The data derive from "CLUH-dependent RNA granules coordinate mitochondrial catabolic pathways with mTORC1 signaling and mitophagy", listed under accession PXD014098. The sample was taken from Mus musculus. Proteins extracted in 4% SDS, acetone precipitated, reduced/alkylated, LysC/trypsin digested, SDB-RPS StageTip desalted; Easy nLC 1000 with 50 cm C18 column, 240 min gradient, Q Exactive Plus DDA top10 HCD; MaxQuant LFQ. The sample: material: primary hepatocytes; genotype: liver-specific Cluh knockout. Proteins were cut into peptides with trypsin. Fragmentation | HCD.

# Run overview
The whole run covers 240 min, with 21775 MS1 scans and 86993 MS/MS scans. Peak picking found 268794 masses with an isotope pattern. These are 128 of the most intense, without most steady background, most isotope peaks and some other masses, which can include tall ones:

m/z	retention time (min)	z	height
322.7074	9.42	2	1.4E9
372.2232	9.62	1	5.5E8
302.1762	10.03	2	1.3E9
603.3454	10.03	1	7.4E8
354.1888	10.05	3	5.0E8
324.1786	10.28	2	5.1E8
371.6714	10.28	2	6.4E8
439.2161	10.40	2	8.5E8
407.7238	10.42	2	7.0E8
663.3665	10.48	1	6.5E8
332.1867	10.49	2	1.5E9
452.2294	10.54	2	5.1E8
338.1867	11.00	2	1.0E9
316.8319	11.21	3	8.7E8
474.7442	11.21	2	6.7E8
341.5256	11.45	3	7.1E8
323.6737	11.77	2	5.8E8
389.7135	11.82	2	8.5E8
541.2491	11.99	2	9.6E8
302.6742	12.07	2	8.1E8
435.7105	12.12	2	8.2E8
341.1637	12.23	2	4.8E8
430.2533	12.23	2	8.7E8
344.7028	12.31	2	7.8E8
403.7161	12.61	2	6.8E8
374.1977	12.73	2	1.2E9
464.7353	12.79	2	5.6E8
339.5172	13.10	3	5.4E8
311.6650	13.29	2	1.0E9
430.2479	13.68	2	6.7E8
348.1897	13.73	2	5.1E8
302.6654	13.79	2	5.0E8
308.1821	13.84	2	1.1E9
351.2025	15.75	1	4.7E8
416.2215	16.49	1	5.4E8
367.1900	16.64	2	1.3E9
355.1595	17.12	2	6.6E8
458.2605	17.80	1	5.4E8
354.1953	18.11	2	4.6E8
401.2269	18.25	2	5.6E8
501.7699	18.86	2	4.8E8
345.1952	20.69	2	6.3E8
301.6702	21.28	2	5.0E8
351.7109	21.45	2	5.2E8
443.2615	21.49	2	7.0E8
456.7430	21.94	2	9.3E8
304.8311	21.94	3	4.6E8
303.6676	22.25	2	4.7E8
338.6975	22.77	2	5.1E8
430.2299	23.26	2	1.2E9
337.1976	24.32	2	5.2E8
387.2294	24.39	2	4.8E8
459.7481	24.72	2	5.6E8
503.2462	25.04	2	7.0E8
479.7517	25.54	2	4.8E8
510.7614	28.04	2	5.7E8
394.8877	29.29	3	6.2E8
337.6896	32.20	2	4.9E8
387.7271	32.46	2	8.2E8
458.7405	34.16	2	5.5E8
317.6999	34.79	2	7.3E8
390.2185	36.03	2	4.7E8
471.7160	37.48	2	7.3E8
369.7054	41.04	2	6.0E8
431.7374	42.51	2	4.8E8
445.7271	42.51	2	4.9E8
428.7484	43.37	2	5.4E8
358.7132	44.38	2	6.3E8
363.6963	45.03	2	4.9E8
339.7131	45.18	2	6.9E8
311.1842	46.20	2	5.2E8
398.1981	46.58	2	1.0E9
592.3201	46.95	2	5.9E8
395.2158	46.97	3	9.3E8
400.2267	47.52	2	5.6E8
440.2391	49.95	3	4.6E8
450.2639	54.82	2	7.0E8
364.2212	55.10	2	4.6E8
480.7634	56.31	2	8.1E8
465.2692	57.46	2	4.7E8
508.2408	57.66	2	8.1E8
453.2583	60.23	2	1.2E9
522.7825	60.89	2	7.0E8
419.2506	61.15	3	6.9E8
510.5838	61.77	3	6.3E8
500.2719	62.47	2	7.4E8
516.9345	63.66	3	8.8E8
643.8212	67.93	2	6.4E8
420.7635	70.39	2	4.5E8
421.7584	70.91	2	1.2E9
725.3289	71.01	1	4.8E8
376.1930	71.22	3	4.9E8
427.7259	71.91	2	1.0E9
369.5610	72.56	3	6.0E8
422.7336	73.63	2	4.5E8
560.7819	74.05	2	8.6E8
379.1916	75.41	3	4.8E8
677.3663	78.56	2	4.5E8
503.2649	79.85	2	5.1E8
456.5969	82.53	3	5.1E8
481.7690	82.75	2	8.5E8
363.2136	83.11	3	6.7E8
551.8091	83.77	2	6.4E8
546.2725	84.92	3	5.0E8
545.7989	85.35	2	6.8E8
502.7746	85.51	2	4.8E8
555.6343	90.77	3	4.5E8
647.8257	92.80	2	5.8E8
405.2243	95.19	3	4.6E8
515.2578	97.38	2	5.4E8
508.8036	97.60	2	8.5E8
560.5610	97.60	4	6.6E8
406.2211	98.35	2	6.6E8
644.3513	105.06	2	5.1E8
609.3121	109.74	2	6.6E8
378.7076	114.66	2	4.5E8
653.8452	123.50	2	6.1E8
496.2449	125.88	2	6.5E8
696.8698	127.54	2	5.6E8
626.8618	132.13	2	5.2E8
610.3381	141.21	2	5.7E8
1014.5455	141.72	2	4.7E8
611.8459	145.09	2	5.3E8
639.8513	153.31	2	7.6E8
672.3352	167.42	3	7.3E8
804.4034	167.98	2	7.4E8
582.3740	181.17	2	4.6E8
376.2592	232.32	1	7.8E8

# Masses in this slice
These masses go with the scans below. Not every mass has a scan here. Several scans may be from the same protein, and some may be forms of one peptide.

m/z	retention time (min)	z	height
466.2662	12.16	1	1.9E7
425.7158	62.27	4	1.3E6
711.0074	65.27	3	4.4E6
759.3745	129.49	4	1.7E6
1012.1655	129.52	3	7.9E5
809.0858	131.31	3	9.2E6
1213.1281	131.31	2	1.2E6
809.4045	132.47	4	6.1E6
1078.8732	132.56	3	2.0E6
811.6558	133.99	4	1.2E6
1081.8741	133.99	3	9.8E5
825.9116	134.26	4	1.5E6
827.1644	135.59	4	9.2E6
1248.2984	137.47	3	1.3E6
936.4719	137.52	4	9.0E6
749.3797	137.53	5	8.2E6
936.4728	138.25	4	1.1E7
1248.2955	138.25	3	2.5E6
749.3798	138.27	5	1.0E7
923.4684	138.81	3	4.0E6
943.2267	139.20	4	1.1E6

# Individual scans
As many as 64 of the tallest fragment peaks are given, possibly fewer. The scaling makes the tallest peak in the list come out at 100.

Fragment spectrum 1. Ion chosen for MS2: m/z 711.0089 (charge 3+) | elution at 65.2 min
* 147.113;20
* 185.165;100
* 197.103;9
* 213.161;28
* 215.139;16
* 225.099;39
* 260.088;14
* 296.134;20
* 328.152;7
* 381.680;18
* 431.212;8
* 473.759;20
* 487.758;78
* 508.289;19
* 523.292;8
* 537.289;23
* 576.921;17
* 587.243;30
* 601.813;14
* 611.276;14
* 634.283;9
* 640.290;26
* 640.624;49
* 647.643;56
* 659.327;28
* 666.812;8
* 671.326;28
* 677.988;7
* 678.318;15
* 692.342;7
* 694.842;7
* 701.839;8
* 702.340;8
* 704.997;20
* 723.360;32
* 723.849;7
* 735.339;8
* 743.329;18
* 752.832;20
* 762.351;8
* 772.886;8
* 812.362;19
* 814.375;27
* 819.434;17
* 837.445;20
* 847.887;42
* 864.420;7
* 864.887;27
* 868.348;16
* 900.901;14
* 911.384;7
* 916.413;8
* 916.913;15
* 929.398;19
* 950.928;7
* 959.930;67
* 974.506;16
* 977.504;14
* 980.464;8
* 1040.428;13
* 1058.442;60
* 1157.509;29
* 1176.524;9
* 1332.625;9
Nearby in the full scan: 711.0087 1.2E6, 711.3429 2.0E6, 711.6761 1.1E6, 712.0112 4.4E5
Shortlist:
- VISHAISEHVEDAGVHSGDAT, very strong, 99%
From: Carbamoyl-phosphate synthase [ammonia], mitochondrial (Cps1, Q8C196)
Fragment annotation: 185.165: a2, 197.103: int. SH-CO, 213.161: b2, 225.099: int. SH, 260.088: int. SGD, 296.134: int. SHA, 487.758: b9 2+, 508.289: b5, 537.289: b10 2+, 587.243: y6, 601.813: b11 2+, 611.276: y18 3+, 640.290: y19 3+, 640.624: y19 3+ M+1, 659.327: b12 2+, 677.988: y20 3+, 678.318: y20 3+ M+1, 694.842: b13 2+, 704.997: prec-H2O 3+, 723.360: b14 2+, 743.329: y8, 772.886: b15 2+, 812.362: y16 2+, 814.375: y9, 819.434: b8-H2O, 837.445: b8, 847.887: y17 2+, 911.384: y10-H2O, 916.413: y18 2+, 916.913: y18 2+ M+1, 929.398: y10, 950.928: y19-H2O 2+, 959.930: y19 2+, 974.506: b9, 1040.428: y11-H2O, 1058.442: y11, 1157.509: y12

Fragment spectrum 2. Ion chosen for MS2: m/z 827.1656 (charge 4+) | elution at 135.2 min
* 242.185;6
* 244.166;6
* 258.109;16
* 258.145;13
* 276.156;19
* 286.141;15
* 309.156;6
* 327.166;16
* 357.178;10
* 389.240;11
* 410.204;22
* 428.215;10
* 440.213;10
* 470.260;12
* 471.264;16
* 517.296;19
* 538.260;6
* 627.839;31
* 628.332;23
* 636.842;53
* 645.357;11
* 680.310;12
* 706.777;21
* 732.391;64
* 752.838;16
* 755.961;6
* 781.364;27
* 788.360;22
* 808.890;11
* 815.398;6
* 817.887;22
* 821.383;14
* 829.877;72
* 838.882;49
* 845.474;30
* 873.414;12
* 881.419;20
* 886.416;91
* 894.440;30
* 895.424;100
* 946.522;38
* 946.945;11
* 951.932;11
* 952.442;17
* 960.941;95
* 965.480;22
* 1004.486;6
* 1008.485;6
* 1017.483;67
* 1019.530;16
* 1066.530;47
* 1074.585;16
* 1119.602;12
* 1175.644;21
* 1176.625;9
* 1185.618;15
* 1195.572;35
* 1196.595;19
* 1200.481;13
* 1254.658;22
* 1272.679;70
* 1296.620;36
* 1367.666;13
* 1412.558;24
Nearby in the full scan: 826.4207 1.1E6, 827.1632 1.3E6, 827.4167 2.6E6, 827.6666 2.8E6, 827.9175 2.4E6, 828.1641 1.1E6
Shortlist:
- AISEHVEDAGVHSGDATLMLPTQTISQGAIEK, very strong, 99%
From: Carbamoyl-phosphate synthase [ammonia], mitochondrial (Cps1, Q8C196)
Fragment annotation: 244.166: a3, 258.145: y2-H2O, 276.156: y2, 309.156: int. PTQ-H2O, 327.166: int. PTQ, 389.240: y3, 428.215: int. PTQT, 517.296: y5, 538.260: b5, 627.839: y12-H2O 2+, 628.332: y6-NH3, 636.842: y12 2+, 645.357: y6, 732.391: y7, 752.838: b15 2+, 788.360: b16 2+, 829.877: b17-H2O 2+, 838.882: b17 2+, 845.474: y8, 886.416: b18-H2O 2+, 895.424: b18 2+, 946.522: y9, 951.932: b19-H2O 2+, 952.442: b9, 960.941: b19 2+, 1008.485: b20-H2O 2+, 1017.483: b20 2+, 1074.585: y10, 1254.658: y12-H2O, 1272.679: y12

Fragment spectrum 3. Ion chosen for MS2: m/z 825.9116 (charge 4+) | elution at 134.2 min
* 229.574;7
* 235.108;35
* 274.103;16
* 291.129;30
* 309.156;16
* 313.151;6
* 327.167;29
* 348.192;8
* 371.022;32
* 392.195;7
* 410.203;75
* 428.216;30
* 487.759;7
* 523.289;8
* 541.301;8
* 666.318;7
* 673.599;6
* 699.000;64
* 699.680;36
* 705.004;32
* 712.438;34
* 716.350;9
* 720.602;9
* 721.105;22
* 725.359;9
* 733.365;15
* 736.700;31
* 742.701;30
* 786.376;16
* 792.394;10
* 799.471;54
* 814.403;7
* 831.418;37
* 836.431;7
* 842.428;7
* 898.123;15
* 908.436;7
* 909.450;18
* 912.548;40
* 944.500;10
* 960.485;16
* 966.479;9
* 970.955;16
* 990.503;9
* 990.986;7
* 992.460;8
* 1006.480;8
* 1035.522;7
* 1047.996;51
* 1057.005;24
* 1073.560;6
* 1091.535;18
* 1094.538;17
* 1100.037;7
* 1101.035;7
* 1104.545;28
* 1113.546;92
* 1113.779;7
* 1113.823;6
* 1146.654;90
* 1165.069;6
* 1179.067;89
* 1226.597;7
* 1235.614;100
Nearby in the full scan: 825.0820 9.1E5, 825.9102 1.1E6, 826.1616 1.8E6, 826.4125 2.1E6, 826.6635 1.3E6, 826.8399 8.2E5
Shortlist:
- VISHAISEHVEDAGVHSGDATLMLPTQTISQG, strong, 90%
From: Carbamoyl-phosphate synthase [ammonia], mitochondrial (Cps1, Q8C196)
Fragment annotation: 274.103: y3-NH3, 291.129: y3, 309.156: int. PTQ-H2O, 327.167: int. PTQ, 428.216: int. PTQT, 487.759: b9 2+, 541.301: int. PTQTI, 705.004: b21 3+, 716.350: y7-H2O, 742.701: b22 3+, 786.376: b23 3+, 814.403: y8-NH3, 831.418: y8, 944.500: y9, 966.479: b28 3+, 970.955: b19 2+, 1006.480: b20 2+, 1047.996: b21-H2O 2+, 1057.005: b21 2+, 1073.560: b10, 1104.545: b22-H2O 2+, 1113.546: b22 2+, 1179.067: b23 2+, 1226.597: b24-H2O 2+, 1235.614: b24 2+

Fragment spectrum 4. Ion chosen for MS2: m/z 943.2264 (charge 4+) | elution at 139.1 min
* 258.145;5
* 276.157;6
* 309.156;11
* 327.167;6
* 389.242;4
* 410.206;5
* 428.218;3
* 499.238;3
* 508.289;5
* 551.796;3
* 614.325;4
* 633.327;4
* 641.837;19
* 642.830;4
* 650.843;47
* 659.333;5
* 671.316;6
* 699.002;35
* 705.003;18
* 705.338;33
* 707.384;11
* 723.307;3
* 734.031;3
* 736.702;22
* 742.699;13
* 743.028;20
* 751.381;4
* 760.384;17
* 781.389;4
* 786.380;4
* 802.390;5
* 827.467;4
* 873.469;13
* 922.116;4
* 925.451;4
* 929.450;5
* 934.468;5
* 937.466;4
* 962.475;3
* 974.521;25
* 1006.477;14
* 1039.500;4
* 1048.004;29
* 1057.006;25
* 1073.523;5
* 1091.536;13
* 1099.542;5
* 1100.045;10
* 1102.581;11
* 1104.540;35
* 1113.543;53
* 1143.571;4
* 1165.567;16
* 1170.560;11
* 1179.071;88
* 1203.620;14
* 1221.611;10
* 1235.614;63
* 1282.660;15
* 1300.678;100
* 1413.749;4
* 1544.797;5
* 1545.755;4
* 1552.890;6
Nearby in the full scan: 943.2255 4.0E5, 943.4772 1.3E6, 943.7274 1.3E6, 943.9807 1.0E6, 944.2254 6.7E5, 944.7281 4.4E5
Shortlist:
- VISHAISEHVEDAGVHSGDATLMLPTQTIS(+27.99)QGAIEK, very weak, 35%
From: Carbamoyl-phosphate synthase [ammonia], mitochondrial (Cps1, Q8C196), if the peptide is right
Fragment annotation: 258.145: y2-H2O, 276.157: y2, 309.156: int. PTQ-H2O, 327.167: int. PTQ, 389.242: y3, 428.218: int. PTQT, 508.289: b5, 551.796: y10 2+, 641.837: y12-H2O 2+, 650.843: y12 2+, 659.333: b12 2+, 671.316: b20 3+, 705.003: b21 3+, 705.338: b21 3+ M+1, 707.384: y13 2+, 742.699: b22 3+, 743.028: b22 3+ M+1, 760.384: y7, 786.380: b23 3+, 873.469: y8, 974.521: b9, 1006.477: b20 2+, 1048.004: b21-H2O 2+, 1057.006: b21 2+, 1102.581: y10, 1104.540: b22-H2O 2+, 1113.543: b22 2+, 1165.567: b34 3+, 1179.071: b23 2+, 1203.620: y11, 1235.614: b24 2+, 1282.660: y12-H2O, 1300.678: y12, 1413.749: y13, 1544.797: b15

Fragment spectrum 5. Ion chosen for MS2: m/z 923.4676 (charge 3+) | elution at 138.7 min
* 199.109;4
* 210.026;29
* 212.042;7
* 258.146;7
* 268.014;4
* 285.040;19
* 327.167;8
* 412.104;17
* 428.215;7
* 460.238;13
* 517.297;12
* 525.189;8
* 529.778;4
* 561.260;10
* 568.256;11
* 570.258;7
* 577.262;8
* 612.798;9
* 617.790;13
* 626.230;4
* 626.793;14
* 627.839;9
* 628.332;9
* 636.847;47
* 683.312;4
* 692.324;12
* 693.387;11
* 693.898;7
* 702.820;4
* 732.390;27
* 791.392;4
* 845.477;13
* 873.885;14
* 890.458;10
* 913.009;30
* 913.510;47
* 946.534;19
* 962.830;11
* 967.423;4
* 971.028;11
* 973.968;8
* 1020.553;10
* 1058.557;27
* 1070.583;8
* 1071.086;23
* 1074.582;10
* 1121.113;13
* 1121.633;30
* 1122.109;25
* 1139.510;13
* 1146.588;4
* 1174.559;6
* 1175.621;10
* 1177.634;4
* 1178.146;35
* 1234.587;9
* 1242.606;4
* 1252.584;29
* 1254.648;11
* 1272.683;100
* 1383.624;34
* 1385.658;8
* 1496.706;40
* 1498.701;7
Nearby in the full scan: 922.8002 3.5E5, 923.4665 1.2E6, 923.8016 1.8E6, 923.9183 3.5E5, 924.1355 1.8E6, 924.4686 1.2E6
Against scan 2, the neutral mass is about 537.25 Da lighter. Recurring here: scan 2's y5, y7, y8, y9, y10, y12 and y12 2+. Shifted by that mass, divided by the ion's charge: scan 2's b17 2+ to 570.258 (b12 2+ here), b18 2+ to 626.793 (b13 2+ here), b19 2+ to 692.324 (b14 2+ here).
Shortlist:
- VEDAGVHSGDATLMLPTQTISQGAIEK, strong, 90%
From: Carbamoyl-phosphate synthase [ammonia], mitochondrial (Cps1, Q8C196)
Fragment annotation: 199.109: int. PT, 258.146: y2-H2O, 327.167: int. PTQ, 428.215: int. PTQT, 517.297: y5, 570.258: b12 2+, 617.790: b13-H2O 2+, 626.793: b13 2+, 627.839: y12-H2O 2+, 628.332: y6-NH3, 636.847: y12 2+, 683.312: b14-H2O 2+, 692.324: b14 2+, 693.387: y13 2+, 732.390: y7, 845.477: y8, 946.534: y9, 967.423: b10, 1074.582: y10, 1139.510: b12, 1175.621: y11, 1234.587: b13-H2O, 1252.584: b13, 1272.683: y12, 1383.624: b14, 1496.706: b15

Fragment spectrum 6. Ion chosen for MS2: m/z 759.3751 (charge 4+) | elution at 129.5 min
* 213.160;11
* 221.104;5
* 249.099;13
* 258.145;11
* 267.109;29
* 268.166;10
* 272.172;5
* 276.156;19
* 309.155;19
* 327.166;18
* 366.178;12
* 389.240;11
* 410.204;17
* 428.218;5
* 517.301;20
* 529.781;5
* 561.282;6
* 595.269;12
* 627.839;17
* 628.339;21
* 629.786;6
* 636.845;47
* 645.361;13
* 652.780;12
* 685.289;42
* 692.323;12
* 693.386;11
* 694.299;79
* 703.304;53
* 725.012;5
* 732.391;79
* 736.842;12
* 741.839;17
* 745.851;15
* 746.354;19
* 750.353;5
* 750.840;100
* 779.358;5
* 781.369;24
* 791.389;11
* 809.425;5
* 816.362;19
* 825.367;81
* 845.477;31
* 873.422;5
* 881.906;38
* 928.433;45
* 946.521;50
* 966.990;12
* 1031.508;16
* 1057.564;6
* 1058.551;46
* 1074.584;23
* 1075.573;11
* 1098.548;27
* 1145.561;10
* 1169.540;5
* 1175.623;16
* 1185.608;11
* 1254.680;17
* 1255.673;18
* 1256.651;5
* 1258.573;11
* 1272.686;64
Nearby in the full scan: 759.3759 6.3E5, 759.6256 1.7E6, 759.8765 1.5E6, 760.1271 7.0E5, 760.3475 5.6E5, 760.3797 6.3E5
Against scan 5, the neutral mass is about 266.09 Da heavier. The peaks in common include scan 5's y7, y8, y9, y10, y11, y12, y12 2+ and y13 2+. Moved by the same mass, divided by the ion's charge: that scan's b12 2+ to 703.304 (b14 2+ here), b14 2+ to 825.367 (b16 2+ here).
Shortlist:
- EHVEDAGVHSGDATLMLPTQTISQGAIEK, very strong, 99%
From: Carbamoyl-phosphate synthase [ammonia], mitochondrial (Cps1, Q8C196)
Fragment annotation: 249.099: b2-H2O, 258.145: y2-H2O, 267.109: b2, 276.156: y2, 309.155: int. PTQ-H2O, 327.166: int. PTQ, 366.178: b3, 389.240: y3, 428.218: int. PTQT, 517.301: y5, 627.839: y12-H2O 2+, 628.339: y12-H2O 2+ M+1, 636.845: y12 2+, 645.361: y6, 652.780: b13 2+, 693.386: y13 2+, 694.299: b14-H2O 2+, 703.304: b14 2+, 732.391: y7, 750.840: b15-H2O 2+, 816.362: b16-H2O 2+, 825.367: b16 2+, 845.477: y8, 881.906: b17 2+, 946.521: y9, 1057.564: y10-NH3, 1074.584: y10, 1175.623: y11, 1254.680: y12-H2O, 1255.673: y12-H2O M+1, 1272.686: y12

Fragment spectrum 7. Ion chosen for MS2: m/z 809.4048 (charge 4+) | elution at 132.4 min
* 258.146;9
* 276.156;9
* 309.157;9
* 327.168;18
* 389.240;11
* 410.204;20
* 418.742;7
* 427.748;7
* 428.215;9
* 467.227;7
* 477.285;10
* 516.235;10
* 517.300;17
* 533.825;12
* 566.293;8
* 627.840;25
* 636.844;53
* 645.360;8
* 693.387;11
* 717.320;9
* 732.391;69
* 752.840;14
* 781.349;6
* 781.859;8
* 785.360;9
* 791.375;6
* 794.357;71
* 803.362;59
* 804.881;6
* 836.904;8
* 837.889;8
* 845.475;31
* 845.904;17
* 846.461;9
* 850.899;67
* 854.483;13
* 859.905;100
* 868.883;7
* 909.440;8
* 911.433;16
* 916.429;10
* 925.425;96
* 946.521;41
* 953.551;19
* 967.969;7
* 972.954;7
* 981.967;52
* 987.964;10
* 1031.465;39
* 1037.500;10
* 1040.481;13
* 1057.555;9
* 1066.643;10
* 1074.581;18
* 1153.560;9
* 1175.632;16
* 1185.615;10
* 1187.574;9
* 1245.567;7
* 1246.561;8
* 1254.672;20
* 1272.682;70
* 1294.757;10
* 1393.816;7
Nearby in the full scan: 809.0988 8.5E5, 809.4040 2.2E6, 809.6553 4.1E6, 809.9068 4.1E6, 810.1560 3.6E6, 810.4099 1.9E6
Compared with scan 2, the neutral mass is about 71.04 Da lighter. Shared peaks include scan 2's y5, y6, y7, y8, y9, y10, y12 and y12 2+. Moved by the same mass, divided by the ion's charge: scan 2's b5 to 467.227 (b4 here), b15 2+ to 717.320 (b14 2+ here), b16 2+ to 752.840 (b15 2+ here), b17 2+ to 803.362 (b16 2+ here), b18 2+ to 859.905 (b17 2+ here).
Shortlist:
- ISEHVEDAGVHSGDATLMLPTQTISQGAIEK, very strong, 99%
From: Carbamoyl-phosphate synthase [ammonia], mitochondrial (Cps1, Q8C196)
Fragment annotation: 258.146: y2-H2O, 276.156: y2, 309.157: int. PTQ-H2O, 327.168: int. PTQ, 389.240: y3, 428.215: int. PTQT, 467.227: b4, 517.300: y5, 566.293: b5, 627.840: y12-H2O 2+, 636.844: y12 2+, 645.360: y6, 693.387: y13 2+, 717.320: b14 2+, 732.391: y7, 752.840: b15 2+, 794.357: b16-H2O 2+, 803.362: b16 2+, 845.475: y8, 850.899: b17-H2O 2+, 859.905: b17 2+, 925.425: b18 2+, 946.521: y9, 972.954: b19-H2O 2+, 981.967: b19 2+, 1037.500: b10, 1057.555: y10-NH3, 1074.581: y10, 1175.632: y11, 1254.672: y12-H2O, 1272.682: y12

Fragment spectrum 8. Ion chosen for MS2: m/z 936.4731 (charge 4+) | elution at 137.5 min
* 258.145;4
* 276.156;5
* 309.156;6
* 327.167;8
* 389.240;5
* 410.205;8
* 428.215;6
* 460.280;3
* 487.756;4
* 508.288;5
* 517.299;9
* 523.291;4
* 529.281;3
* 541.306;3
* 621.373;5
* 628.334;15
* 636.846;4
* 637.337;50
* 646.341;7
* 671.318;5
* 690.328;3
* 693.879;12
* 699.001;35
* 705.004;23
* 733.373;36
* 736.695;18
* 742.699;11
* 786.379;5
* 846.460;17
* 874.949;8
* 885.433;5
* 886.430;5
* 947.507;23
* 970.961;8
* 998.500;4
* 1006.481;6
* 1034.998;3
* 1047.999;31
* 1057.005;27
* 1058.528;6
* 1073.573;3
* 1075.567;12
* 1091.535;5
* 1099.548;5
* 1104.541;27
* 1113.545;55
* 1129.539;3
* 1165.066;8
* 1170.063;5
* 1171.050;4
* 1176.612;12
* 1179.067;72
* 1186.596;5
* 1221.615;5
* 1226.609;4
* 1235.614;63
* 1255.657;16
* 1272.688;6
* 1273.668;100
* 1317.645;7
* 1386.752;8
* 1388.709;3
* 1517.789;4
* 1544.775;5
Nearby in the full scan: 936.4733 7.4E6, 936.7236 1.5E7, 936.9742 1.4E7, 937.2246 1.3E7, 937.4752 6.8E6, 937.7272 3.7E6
Compared with scan 2, the neutral mass is about 437.23 Da heavier. Recurring here: scan 2's y2, y3 and y5.
Shortlist:
- VISHAISEHVEDAGVHSGDATLMLPTQTISQ(+0.98)GAIEK, very strong, 99%
From: Carbamoyl-phosphate synthase [ammonia], mitochondrial (Cps1, Q8C196)
Fragment annotation: 258.145: y2-H2O, 276.156: y2, 309.156: int. PTQ-H2O, 327.167: int. PTQ, 389.240: y3, 428.215: int. PTQT, 460.280: y4, 487.756: b9 2+, 508.288: b5, 517.299: y5, 529.281: y10-H2O 2+, 621.373: b6, 628.334: y6-H2O, 637.337: y12 2+, 646.341: y6, 671.318: b20 3+, 693.879: y13 2+, 705.004: b21 3+, 733.373: y7, 742.699: b22 3+, 786.379: b23 3+, 846.460: y8, 947.507: y9, 970.961: b19 2+, 1006.481: b20 2+, 1047.999: b21-H2O 2+, 1057.005: b21 2+, 1073.573: b10, 1075.567: y10, 1091.535: y21-NH3 2+, 1104.541: b22-H2O 2+, 1113.545: b22 2+, 1170.063: b23-H2O 2+, 1176.612: y11, 1179.067: b23 2+, 1226.609: b24-H2O 2+, 1235.614: b24 2+, 1255.657: y12-H2O, 1273.668: y12, 1317.645: b12, 1386.752: y13, 1517.789: y14, 1544.775: b15

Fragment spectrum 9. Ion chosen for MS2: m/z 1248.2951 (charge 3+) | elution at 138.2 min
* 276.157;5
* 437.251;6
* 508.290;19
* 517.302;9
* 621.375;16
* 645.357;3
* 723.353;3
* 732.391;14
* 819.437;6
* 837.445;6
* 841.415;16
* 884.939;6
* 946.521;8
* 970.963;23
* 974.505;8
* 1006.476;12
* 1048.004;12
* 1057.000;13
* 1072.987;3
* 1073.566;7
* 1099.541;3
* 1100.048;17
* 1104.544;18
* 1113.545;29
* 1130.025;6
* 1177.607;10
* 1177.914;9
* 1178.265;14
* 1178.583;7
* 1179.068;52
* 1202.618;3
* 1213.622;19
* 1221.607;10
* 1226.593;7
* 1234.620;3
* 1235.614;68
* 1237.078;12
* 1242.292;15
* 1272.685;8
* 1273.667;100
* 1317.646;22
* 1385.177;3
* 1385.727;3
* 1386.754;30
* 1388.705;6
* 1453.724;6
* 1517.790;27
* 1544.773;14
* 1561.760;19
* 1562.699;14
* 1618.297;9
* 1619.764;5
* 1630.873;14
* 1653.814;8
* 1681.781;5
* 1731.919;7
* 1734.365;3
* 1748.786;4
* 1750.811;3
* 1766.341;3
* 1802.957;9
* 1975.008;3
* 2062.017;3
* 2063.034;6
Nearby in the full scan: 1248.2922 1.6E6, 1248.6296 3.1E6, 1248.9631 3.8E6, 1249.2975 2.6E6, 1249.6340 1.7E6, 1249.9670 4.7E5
Same neutral mass as scan 8, at another charge. A modification may sit on another residue here, which would move the fragments between the two sites. Shared peaks include scan 8's b22 2+, b23 2+, b24 2+, y2, y5, y12, y13 and y14.
Shortlist:
- VISHAISEHVEDAGVHSGDATLMLPTQ(+0.98)TISQGAIEK, strong, 95%
From: Carbamoyl-phosphate synthase [ammonia], mitochondrial (Cps1, Q8C196)
Fragment annotation: 276.157: y2, 437.251: b4, 508.290: b5, 517.302: y5, 621.375: b6, 645.357: y6, 723.353: b14 2+, 732.391: y7, 819.437: b8-H2O, 837.445: b8, 841.415: b16 2+, 884.939: b17 2+, 946.521: y9, 970.963: b19 2+, 974.505: b9, 1006.476: b20 2+, 1048.004: b21-H2O 2+, 1057.000: b21 2+, 1073.566: b10, 1100.048: y21 2+, 1104.544: b22-H2O 2+, 1113.545: b22 2+, 1179.068: b23 2+, 1202.618: b11, 1213.622: y24 2+, 1226.593: b24-H2O 2+, 1235.614: b24 2+, 1242.292: prec-H2O 3+, 1273.667: y12, 1317.646: b12, 1385.177: y27 2+, 1386.754: y13, 1453.724: y28 2+, 1517.790: y14, 1544.773: b15, 1561.760: y30 2+, 1618.297: y31 2+, 1630.873: y15, 1653.814: y32 2+, 1731.919: y16, 1734.365: b34 2+, 1802.957: y17, 1975.008: y19, 2062.017: y20, 2063.034: y20 M+1

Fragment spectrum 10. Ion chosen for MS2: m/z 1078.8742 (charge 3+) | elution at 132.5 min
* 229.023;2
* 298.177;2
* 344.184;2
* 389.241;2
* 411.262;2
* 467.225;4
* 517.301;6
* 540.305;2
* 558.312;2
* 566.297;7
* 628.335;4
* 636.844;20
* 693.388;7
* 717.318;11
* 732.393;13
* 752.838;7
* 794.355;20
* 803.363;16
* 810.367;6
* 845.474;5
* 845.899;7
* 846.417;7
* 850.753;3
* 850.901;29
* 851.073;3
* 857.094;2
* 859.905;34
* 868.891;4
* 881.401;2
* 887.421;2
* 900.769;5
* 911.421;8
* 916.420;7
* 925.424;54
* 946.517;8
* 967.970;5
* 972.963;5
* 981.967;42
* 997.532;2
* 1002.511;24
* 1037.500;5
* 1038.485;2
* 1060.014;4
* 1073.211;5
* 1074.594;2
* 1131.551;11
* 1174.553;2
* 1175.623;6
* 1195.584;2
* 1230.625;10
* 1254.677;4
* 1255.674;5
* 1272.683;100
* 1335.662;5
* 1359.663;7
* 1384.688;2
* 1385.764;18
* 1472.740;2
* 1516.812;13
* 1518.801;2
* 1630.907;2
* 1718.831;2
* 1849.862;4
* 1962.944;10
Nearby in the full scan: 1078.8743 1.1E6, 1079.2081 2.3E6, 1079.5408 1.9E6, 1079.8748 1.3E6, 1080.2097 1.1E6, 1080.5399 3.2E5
The same neutral mass as scan 7, at another charge and at about the same time. Recurring here: that scan's y7, y8, y9, y10, y11, y12, y12 2+ and y13 2+.
Shortlist:
- ISEHVEDAGVHSGDATLMLPTQTISQGAIEK, very strong, 99%
From: Carbamoyl-phosphate synthase [ammonia], mitochondrial (Cps1, Q8C196)
Fragment annotation: 389.241: y3, 467.225: b4, 517.301: y5, 566.297: b5, 628.335: y6-NH3, 636.844: y12 2+, 693.388: y13 2+, 717.318: b14 2+, 732.393: y7, 752.838: b15 2+, 794.355: b16-H2O 2+, 803.363: b16 2+, 810.367: b7, 845.474: y8, 850.901: b17-H2O 2+, 859.905: b17 2+, 881.401: b8, 916.420: b18-H2O 2+, 925.424: b18 2+, 946.517: y9, 972.963: b19-H2O 2+, 981.967: b19 2+, 1037.500: b10, 1073.211: prec-NH3 3+, 1074.594: y10, 1174.553: b11, 1175.623: y11, 1195.584: b23 2+, 1254.677: y12-H2O, 1255.674: y12-NH3, 1272.683: y12, 1359.663: b26 2+, 1384.688: y27 2+, 1385.764: y13, 1516.812: y14, 1849.862: b18, 1962.944: b19

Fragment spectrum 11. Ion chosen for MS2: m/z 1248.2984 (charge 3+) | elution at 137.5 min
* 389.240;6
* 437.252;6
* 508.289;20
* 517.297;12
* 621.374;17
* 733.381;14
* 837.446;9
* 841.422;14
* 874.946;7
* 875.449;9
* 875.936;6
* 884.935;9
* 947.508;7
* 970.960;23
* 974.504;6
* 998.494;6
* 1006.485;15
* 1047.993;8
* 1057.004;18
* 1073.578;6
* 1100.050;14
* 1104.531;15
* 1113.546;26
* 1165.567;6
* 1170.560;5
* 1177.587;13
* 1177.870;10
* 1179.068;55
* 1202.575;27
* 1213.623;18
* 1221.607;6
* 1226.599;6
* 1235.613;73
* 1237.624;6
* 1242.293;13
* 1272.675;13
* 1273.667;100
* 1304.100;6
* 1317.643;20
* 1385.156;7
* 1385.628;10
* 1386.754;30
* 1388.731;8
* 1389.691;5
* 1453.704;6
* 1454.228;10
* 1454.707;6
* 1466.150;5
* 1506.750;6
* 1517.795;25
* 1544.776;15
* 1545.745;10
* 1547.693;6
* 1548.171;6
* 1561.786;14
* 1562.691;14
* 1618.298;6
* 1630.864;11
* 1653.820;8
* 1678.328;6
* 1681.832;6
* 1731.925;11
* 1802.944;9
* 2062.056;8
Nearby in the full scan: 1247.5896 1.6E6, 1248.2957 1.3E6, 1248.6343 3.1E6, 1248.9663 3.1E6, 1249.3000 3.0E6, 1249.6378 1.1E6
Same precursor as scan 9. A modification may sit on another residue here, which would move the fragments between the two sites. Shared peaks include that scan's y16, y17, y20, y21 2+, y24 2+, y28 2+, y31 2+ and y32 2+.
Shortlist:
- VISHAISEHVEDAGVHSGDATLMLPTQTISQ(+0.98)GAIEK, strong, 95%
From: Carbamoyl-phosphate synthase [ammonia], mitochondrial (Cps1, Q8C196)
Fragment annotation: 389.240: y3, 437.252: b4, 508.289: b5, 517.297: y5, 621.374: b6, 733.381: y7, 837.446: b8, 841.422: b16 2+, 875.936: b17-H2O 2+, 884.935: b17 2+, 947.508: y9, 970.960: b19 2+, 974.504: b9, 1006.485: b20 2+, 1047.993: b21-H2O 2+, 1057.004: b21 2+, 1073.578: b10, 1100.050: y21 2+, 1104.531: b22-H2O 2+, 1113.546: b22 2+, 1179.068: b23 2+, 1213.623: y24 2+, 1226.599: b24-H2O 2+, 1235.613: b24 2+, 1242.293: prec-H2O 3+, 1273.667: y12, 1317.643: b12, 1386.754: y13, 1389.691: b27-H2O 2+, 1453.704: y28 2+, 1517.795: y14, 1544.776: b15, 1618.298: y31 2+, 1630.864: y15, 1653.820: y32 2+, 1681.832: b16, 1731.925: y16, 1802.944: y17, 2062.056: y20

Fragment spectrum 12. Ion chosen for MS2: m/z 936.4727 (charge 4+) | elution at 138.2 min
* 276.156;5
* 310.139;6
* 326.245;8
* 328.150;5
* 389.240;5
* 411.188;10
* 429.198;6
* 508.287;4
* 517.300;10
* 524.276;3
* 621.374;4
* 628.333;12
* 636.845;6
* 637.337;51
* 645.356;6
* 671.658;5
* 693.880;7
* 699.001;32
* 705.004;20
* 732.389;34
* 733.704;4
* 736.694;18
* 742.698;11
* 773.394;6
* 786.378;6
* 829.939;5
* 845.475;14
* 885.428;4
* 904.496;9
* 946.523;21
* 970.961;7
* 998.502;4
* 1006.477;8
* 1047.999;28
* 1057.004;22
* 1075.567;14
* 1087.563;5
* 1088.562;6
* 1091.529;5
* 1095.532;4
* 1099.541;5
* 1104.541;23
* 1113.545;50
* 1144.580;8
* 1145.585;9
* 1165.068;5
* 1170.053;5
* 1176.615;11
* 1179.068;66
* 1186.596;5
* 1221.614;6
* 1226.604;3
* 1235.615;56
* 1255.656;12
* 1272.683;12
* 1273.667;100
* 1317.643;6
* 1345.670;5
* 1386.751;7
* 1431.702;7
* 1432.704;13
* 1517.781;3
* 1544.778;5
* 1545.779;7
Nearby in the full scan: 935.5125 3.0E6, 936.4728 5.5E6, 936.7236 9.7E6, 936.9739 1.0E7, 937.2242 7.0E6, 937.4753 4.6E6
Same precursor as scan 8. A modification may sit on another residue here, which would move the fragments between the two sites. Shared peaks include that scan's y5, y10, y11, y12, y12 2+, y13, y13 2+ and y14.
Shortlist:
- VISHAISEHVEDAGVHSGDATLMLPTQ(+0.98)TISQGAIEK, very strong, 99%
From: Carbamoyl-phosphate synthase [ammonia], mitochondrial (Cps1, Q8C196)
Fragment annotation: 276.156: y2, 310.139: int. PTQ(+0.98)-H2O, 328.150: int. PTQ(+0.98), 389.240: y3, 429.198: int. PTQ(+0.98)T, 508.287: b5, 517.300: y5, 621.374: b6, 628.333: y6-NH3, 637.337: y12 2+, 645.356: y6, 693.880: y13 2+, 705.004: b21 3+, 732.389: y7, 733.704: y21 3+, 742.698: b22 3+, 786.378: b23 3+, 845.475: y8, 946.523: y9, 970.961: b19 2+, 1006.477: b20 2+, 1047.999: b21-H2O 2+, 1057.004: b21 2+, 1075.567: y10, 1104.541: b22-H2O 2+, 1113.545: b22 2+, 1170.053: b23-H2O 2+, 1176.615: y11, 1179.068: b23 2+, 1226.604: b24-H2O 2+, 1235.615: b24 2+, 1255.656: y12-H2O, 1273.667: y12, 1317.643: b12, 1386.751: y13, 1517.781: y14, 1544.778: b15, 1545.779: b15 M+1

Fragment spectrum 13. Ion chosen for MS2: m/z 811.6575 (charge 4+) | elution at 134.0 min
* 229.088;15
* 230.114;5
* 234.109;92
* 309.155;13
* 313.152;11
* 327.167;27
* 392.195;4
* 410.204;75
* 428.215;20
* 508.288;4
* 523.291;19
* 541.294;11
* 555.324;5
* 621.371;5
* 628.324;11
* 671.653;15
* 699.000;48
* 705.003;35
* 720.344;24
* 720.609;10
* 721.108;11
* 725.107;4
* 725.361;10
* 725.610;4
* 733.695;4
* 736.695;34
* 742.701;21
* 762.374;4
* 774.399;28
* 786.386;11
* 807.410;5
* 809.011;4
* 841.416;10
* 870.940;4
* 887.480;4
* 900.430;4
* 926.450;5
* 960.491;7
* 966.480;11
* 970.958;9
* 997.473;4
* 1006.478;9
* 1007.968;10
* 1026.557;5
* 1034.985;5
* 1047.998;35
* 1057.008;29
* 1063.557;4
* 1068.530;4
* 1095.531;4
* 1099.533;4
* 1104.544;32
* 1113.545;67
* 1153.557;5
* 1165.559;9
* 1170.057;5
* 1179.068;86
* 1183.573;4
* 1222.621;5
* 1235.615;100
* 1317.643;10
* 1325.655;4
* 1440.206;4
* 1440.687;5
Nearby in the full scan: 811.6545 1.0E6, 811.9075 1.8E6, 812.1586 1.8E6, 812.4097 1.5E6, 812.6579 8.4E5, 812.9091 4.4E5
Against scan 3, this peptide measures about 57.02 Da lighter. Shared peaks include that scan's b21 2+, b21 3+, b22 2+, b22 3+, b23 2+, b23 3+, b24 2+ and b28 3+. Shifted by that mass: scan 3's y3 to 234.109 (y2 here), y8 to 774.399 (y7 here), y9 to 887.480 (y8 here).
Shortlist:
- VISHAISEHVEDAGVHSGDATLMLPTQTISQ, strong, 90%
From: Carbamoyl-phosphate synthase [ammonia], mitochondrial (Cps1, Q8C196)
Fragment annotation: 230.114: int. TQ, 234.109: y2, 309.155: int. PTQ-H2O, 327.167: int. PTQ, 428.215: int. PTQT, 508.288: b5, 621.371: b6, 705.003: b21 3+, 742.701: b22 3+, 774.399: y7, 786.386: b23 3+, 807.410: prec-NH3 4+, 841.416: b16 2+, 887.480: y8, 966.480: b28 3+, 970.958: b19 2+, 997.473: b20-H2O 2+, 1006.478: b20 2+, 1047.998: b21-H2O 2+, 1057.008: b21 2+, 1104.544: b22-H2O 2+, 1113.545: b22 2+, 1170.057: b23-H2O 2+, 1179.068: b23 2+, 1235.615: b24 2+, 1317.643: b12, 1325.655: b26-H2O 2+, 1440.206: b28-H2O 2+, 1440.687: b28-NH3 2+

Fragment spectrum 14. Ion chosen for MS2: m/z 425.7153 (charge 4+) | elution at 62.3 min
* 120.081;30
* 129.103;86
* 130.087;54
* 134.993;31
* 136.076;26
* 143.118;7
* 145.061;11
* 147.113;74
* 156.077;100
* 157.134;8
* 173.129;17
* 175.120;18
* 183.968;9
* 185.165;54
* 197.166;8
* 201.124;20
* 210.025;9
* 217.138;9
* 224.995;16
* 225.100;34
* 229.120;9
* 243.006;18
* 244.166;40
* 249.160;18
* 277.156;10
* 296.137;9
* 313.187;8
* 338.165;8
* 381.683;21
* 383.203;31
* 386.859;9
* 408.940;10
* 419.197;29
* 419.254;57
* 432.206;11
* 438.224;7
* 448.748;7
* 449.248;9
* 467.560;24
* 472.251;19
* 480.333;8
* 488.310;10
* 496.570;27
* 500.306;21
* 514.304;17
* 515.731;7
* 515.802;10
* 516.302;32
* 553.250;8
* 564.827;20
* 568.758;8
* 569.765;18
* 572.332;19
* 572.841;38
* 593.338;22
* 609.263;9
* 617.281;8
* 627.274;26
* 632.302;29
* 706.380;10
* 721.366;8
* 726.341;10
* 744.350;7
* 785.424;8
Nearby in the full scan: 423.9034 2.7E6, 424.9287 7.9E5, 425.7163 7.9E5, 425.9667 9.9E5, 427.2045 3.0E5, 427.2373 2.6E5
Relative to scan 1, the neutral mass is about 431.17 Da lighter. Shifted by that mass, divided by the ion's charge: that scan's y9 to 383.203 (y4 here), y11 to 627.274 (y6 here), y12 to 726.341 (y7 here), y17 2+ to 632.302 (y12 2+ here), y18 3+ to 467.560 (y13 3+ here).
Shortlist:
- VISHAISEHVEDAGVH, very strong, 99%
From: Carbamoyl-phosphate synthase [ammonia], mitochondrial (Cps1, Q8C196)
Fragment annotation: 156.077: y1, 185.165: a2, 296.137: int. SHA, 383.203: y4, 432.206: y8 2+, 467.560: y13 3+, 496.570: y14 3+, 609.263: y6-H2O, 627.274: y6, 632.302: y12 2+, 726.341: y7, 744.350: y14 2+

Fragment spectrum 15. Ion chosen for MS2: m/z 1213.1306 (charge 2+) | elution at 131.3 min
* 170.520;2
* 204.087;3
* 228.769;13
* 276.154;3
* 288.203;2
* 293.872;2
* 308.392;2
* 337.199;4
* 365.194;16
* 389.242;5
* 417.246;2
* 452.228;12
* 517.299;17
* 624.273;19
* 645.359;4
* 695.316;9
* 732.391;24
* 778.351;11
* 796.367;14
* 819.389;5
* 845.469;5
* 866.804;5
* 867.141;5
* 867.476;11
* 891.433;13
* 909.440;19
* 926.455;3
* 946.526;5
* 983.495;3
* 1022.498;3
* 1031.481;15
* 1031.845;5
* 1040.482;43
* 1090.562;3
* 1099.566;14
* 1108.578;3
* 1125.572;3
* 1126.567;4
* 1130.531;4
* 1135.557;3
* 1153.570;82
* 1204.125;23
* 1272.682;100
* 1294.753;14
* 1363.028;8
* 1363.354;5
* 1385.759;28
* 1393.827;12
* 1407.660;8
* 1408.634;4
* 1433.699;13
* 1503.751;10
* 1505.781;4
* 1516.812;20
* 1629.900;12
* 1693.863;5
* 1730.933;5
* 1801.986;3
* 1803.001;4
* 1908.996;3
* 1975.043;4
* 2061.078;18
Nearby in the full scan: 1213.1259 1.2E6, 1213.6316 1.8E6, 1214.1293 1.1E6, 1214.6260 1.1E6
Compared with scan 5, the neutral mass is about 343.13 Da lighter. The peaks in common include that scan's y5, y7, y8, y9 and y12. Shifted by that mass: scan 5's b12 to 796.367 (b9 here), b13 to 909.440 (b10 here), b14 to 1040.482 (b11 here), b15 to 1153.570 (b12 here).
Shortlist:
- AGVHSGDATLMLPTQTISQGAIEK, very strong, 99%
From: Carbamoyl-phosphate synthase [ammonia], mitochondrial (Cps1, Q8C196)
Fragment annotation: 276.154: y2, 337.199: a4, 365.194: b4, 389.242: y3, 452.228: b5, 517.299: y5, 624.273: b7, 645.359: y6, 695.316: b8, 732.391: y7, 778.351: b9-H2O, 796.367: b9, 845.469: y8, 891.433: b10-H2O, 909.440: b10, 946.526: y9, 983.495: b20 2+, 1022.498: y20-NH3 2+, 1040.482: b11, 1090.562: y21-H2O 2+, 1099.566: y21 2+, 1125.572: a12, 1126.567: a12 M+1, 1135.557: b12-H2O, 1153.570: b12, 1204.125: prec-H2O 2+, 1272.682: y12, 1385.759: y13, 1516.812: y14, 1629.900: y15, 1693.863: b17, 1730.933: y16, 1801.986: y17, 1803.001: y17 M+1, 2061.078: y20

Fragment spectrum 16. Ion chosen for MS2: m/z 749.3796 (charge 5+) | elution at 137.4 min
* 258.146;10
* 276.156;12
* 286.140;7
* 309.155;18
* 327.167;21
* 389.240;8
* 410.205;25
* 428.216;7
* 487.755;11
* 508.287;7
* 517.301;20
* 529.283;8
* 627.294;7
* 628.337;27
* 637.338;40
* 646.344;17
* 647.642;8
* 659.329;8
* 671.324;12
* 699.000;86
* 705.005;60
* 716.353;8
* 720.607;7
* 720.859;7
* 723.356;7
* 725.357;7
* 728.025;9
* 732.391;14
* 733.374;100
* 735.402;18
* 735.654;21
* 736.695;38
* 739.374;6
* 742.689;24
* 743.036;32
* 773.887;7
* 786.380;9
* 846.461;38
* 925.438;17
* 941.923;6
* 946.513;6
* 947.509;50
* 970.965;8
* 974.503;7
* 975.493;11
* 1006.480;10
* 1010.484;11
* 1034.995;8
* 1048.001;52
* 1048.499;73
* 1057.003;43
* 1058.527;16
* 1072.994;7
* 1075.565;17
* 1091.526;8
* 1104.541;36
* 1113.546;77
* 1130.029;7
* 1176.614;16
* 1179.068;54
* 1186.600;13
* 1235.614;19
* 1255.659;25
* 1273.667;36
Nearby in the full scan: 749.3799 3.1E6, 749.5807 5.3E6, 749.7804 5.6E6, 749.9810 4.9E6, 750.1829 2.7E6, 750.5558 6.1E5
Same neutral mass as scan 12, in a different charge state. A modification may sit on another residue here, which would move the fragments between the two sites. The peaks in common include that scan's b24 2+, y2, y3, y5, y10, y11, y12 and y12 2+.
Shortlist:
- VISHAISEHVEDAGVHSGDATLMLPTQTISQ(+0.98)GAIEK, very strong, 98%
From: Carbamoyl-phosphate synthase [ammonia], mitochondrial (Cps1, Q8C196)
Fragment annotation: 258.146: y2-H2O, 276.156: y2, 309.155: int. PTQ-H2O, 327.167: int. PTQ, 389.240: y3, 428.216: int. PTQT, 487.755: b9 2+, 508.287: b5, 517.301: y5, 529.283: y10-H2O 2+, 628.337: y6-H2O, 637.338: y12 2+, 646.344: y6, 647.642: b19 3+, 659.329: b12 2+, 671.324: b20 3+, 705.005: b21 3+, 716.353: y7-NH3, 723.356: b14 2+, 733.374: y7, 786.380: b23 3+, 846.461: y8, 946.513: a9, 947.509: y9, 970.965: b19 2+, 974.503: b9, 1006.480: b20 2+, 1048.001: b21-H2O 2+, 1048.499: b21-H2O 2+ M+1, 1057.003: b21 2+, 1075.565: y10, 1104.541: b22-H2O 2+, 1113.546: b22 2+, 1176.614: y11, 1179.068: b23 2+, 1235.614: b24 2+, 1255.659: y12-H2O, 1273.667: y12

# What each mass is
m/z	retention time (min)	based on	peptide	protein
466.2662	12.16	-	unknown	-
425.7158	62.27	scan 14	VISHAISEHVEDAGVH	Cps1
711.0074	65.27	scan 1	VISHAISEHVEDAGVHSGDAT	Cps1
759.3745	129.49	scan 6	EHVEDAGVHSGDATLMLPTQTISQGAIEK	Cps1
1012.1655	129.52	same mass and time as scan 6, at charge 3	EHVEDAGVHSGDATLMLPTQTISQGAIEK	Cps1
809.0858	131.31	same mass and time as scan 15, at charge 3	AGVHSGDATLMLPTQTISQGAIEK	Cps1
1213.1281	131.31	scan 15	AGVHSGDATLMLPTQTISQGAIEK	Cps1
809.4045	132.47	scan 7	ISEHVEDAGVHSGDATLMLPTQTISQGAIEK	Cps1
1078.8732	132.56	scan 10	ISEHVEDAGVHSGDATLMLPTQTISQGAIEK	Cps1
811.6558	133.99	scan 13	VISHAISEHVEDAGVHSGDATLMLPTQTISQ	Cps1
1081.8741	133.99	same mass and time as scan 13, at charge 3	VISHAISEHVEDAGVHSGDATLMLPTQTISQ	Cps1
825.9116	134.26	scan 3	VISHAISEHVEDAGVHSGDATLMLPTQTISQG	Cps1
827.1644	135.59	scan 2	AISEHVEDAGVHSGDATLMLPTQTISQGAIEK	Cps1
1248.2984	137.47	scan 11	VISHAISEHVEDAGVHSGDATLMLPTQTISQ(+0.98)GAIEK	Cps1
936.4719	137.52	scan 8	VISHAISEHVEDAGVHSGDATLMLPTQTISQ(+0.98)GAIEK	Cps1
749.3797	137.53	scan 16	VISHAISEHVEDAGVHSGDATLMLPTQTISQ(+0.98)GAIEK	Cps1
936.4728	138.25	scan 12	VISHAISEHVEDAGVHSGDATLMLPTQ(+0.98)TISQGAIEK	Cps1
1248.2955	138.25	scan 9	VISHAISEHVEDAGVHSGDATLMLPTQ(+0.98)TISQGAIEK	Cps1
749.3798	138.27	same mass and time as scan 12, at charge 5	VISHAISEHVEDAGVHSGDATLMLPTQ(+0.98)TISQGAIEK	Cps1
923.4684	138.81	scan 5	VEDAGVHSGDATLMLPTQTISQGAIEK	Cps1
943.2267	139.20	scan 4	VISHAISEHVEDAGVHSGDATLMLPTQTIS(+27.99)QGAIEK (only a guess)	Cps1, if the peptide is right

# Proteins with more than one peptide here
- Scans 1, 2, 3, 5, 6, 7, 8, 9, 10, 11, 12, 13, 14, 15 and 16: 10 peptides of Carbamoyl-phosphate synthase [ammonia], mitochondrial (Cps1, Q8C196). These scans cover residues 1187-1222 of its 1500 residues. Scan 4 may belong here too.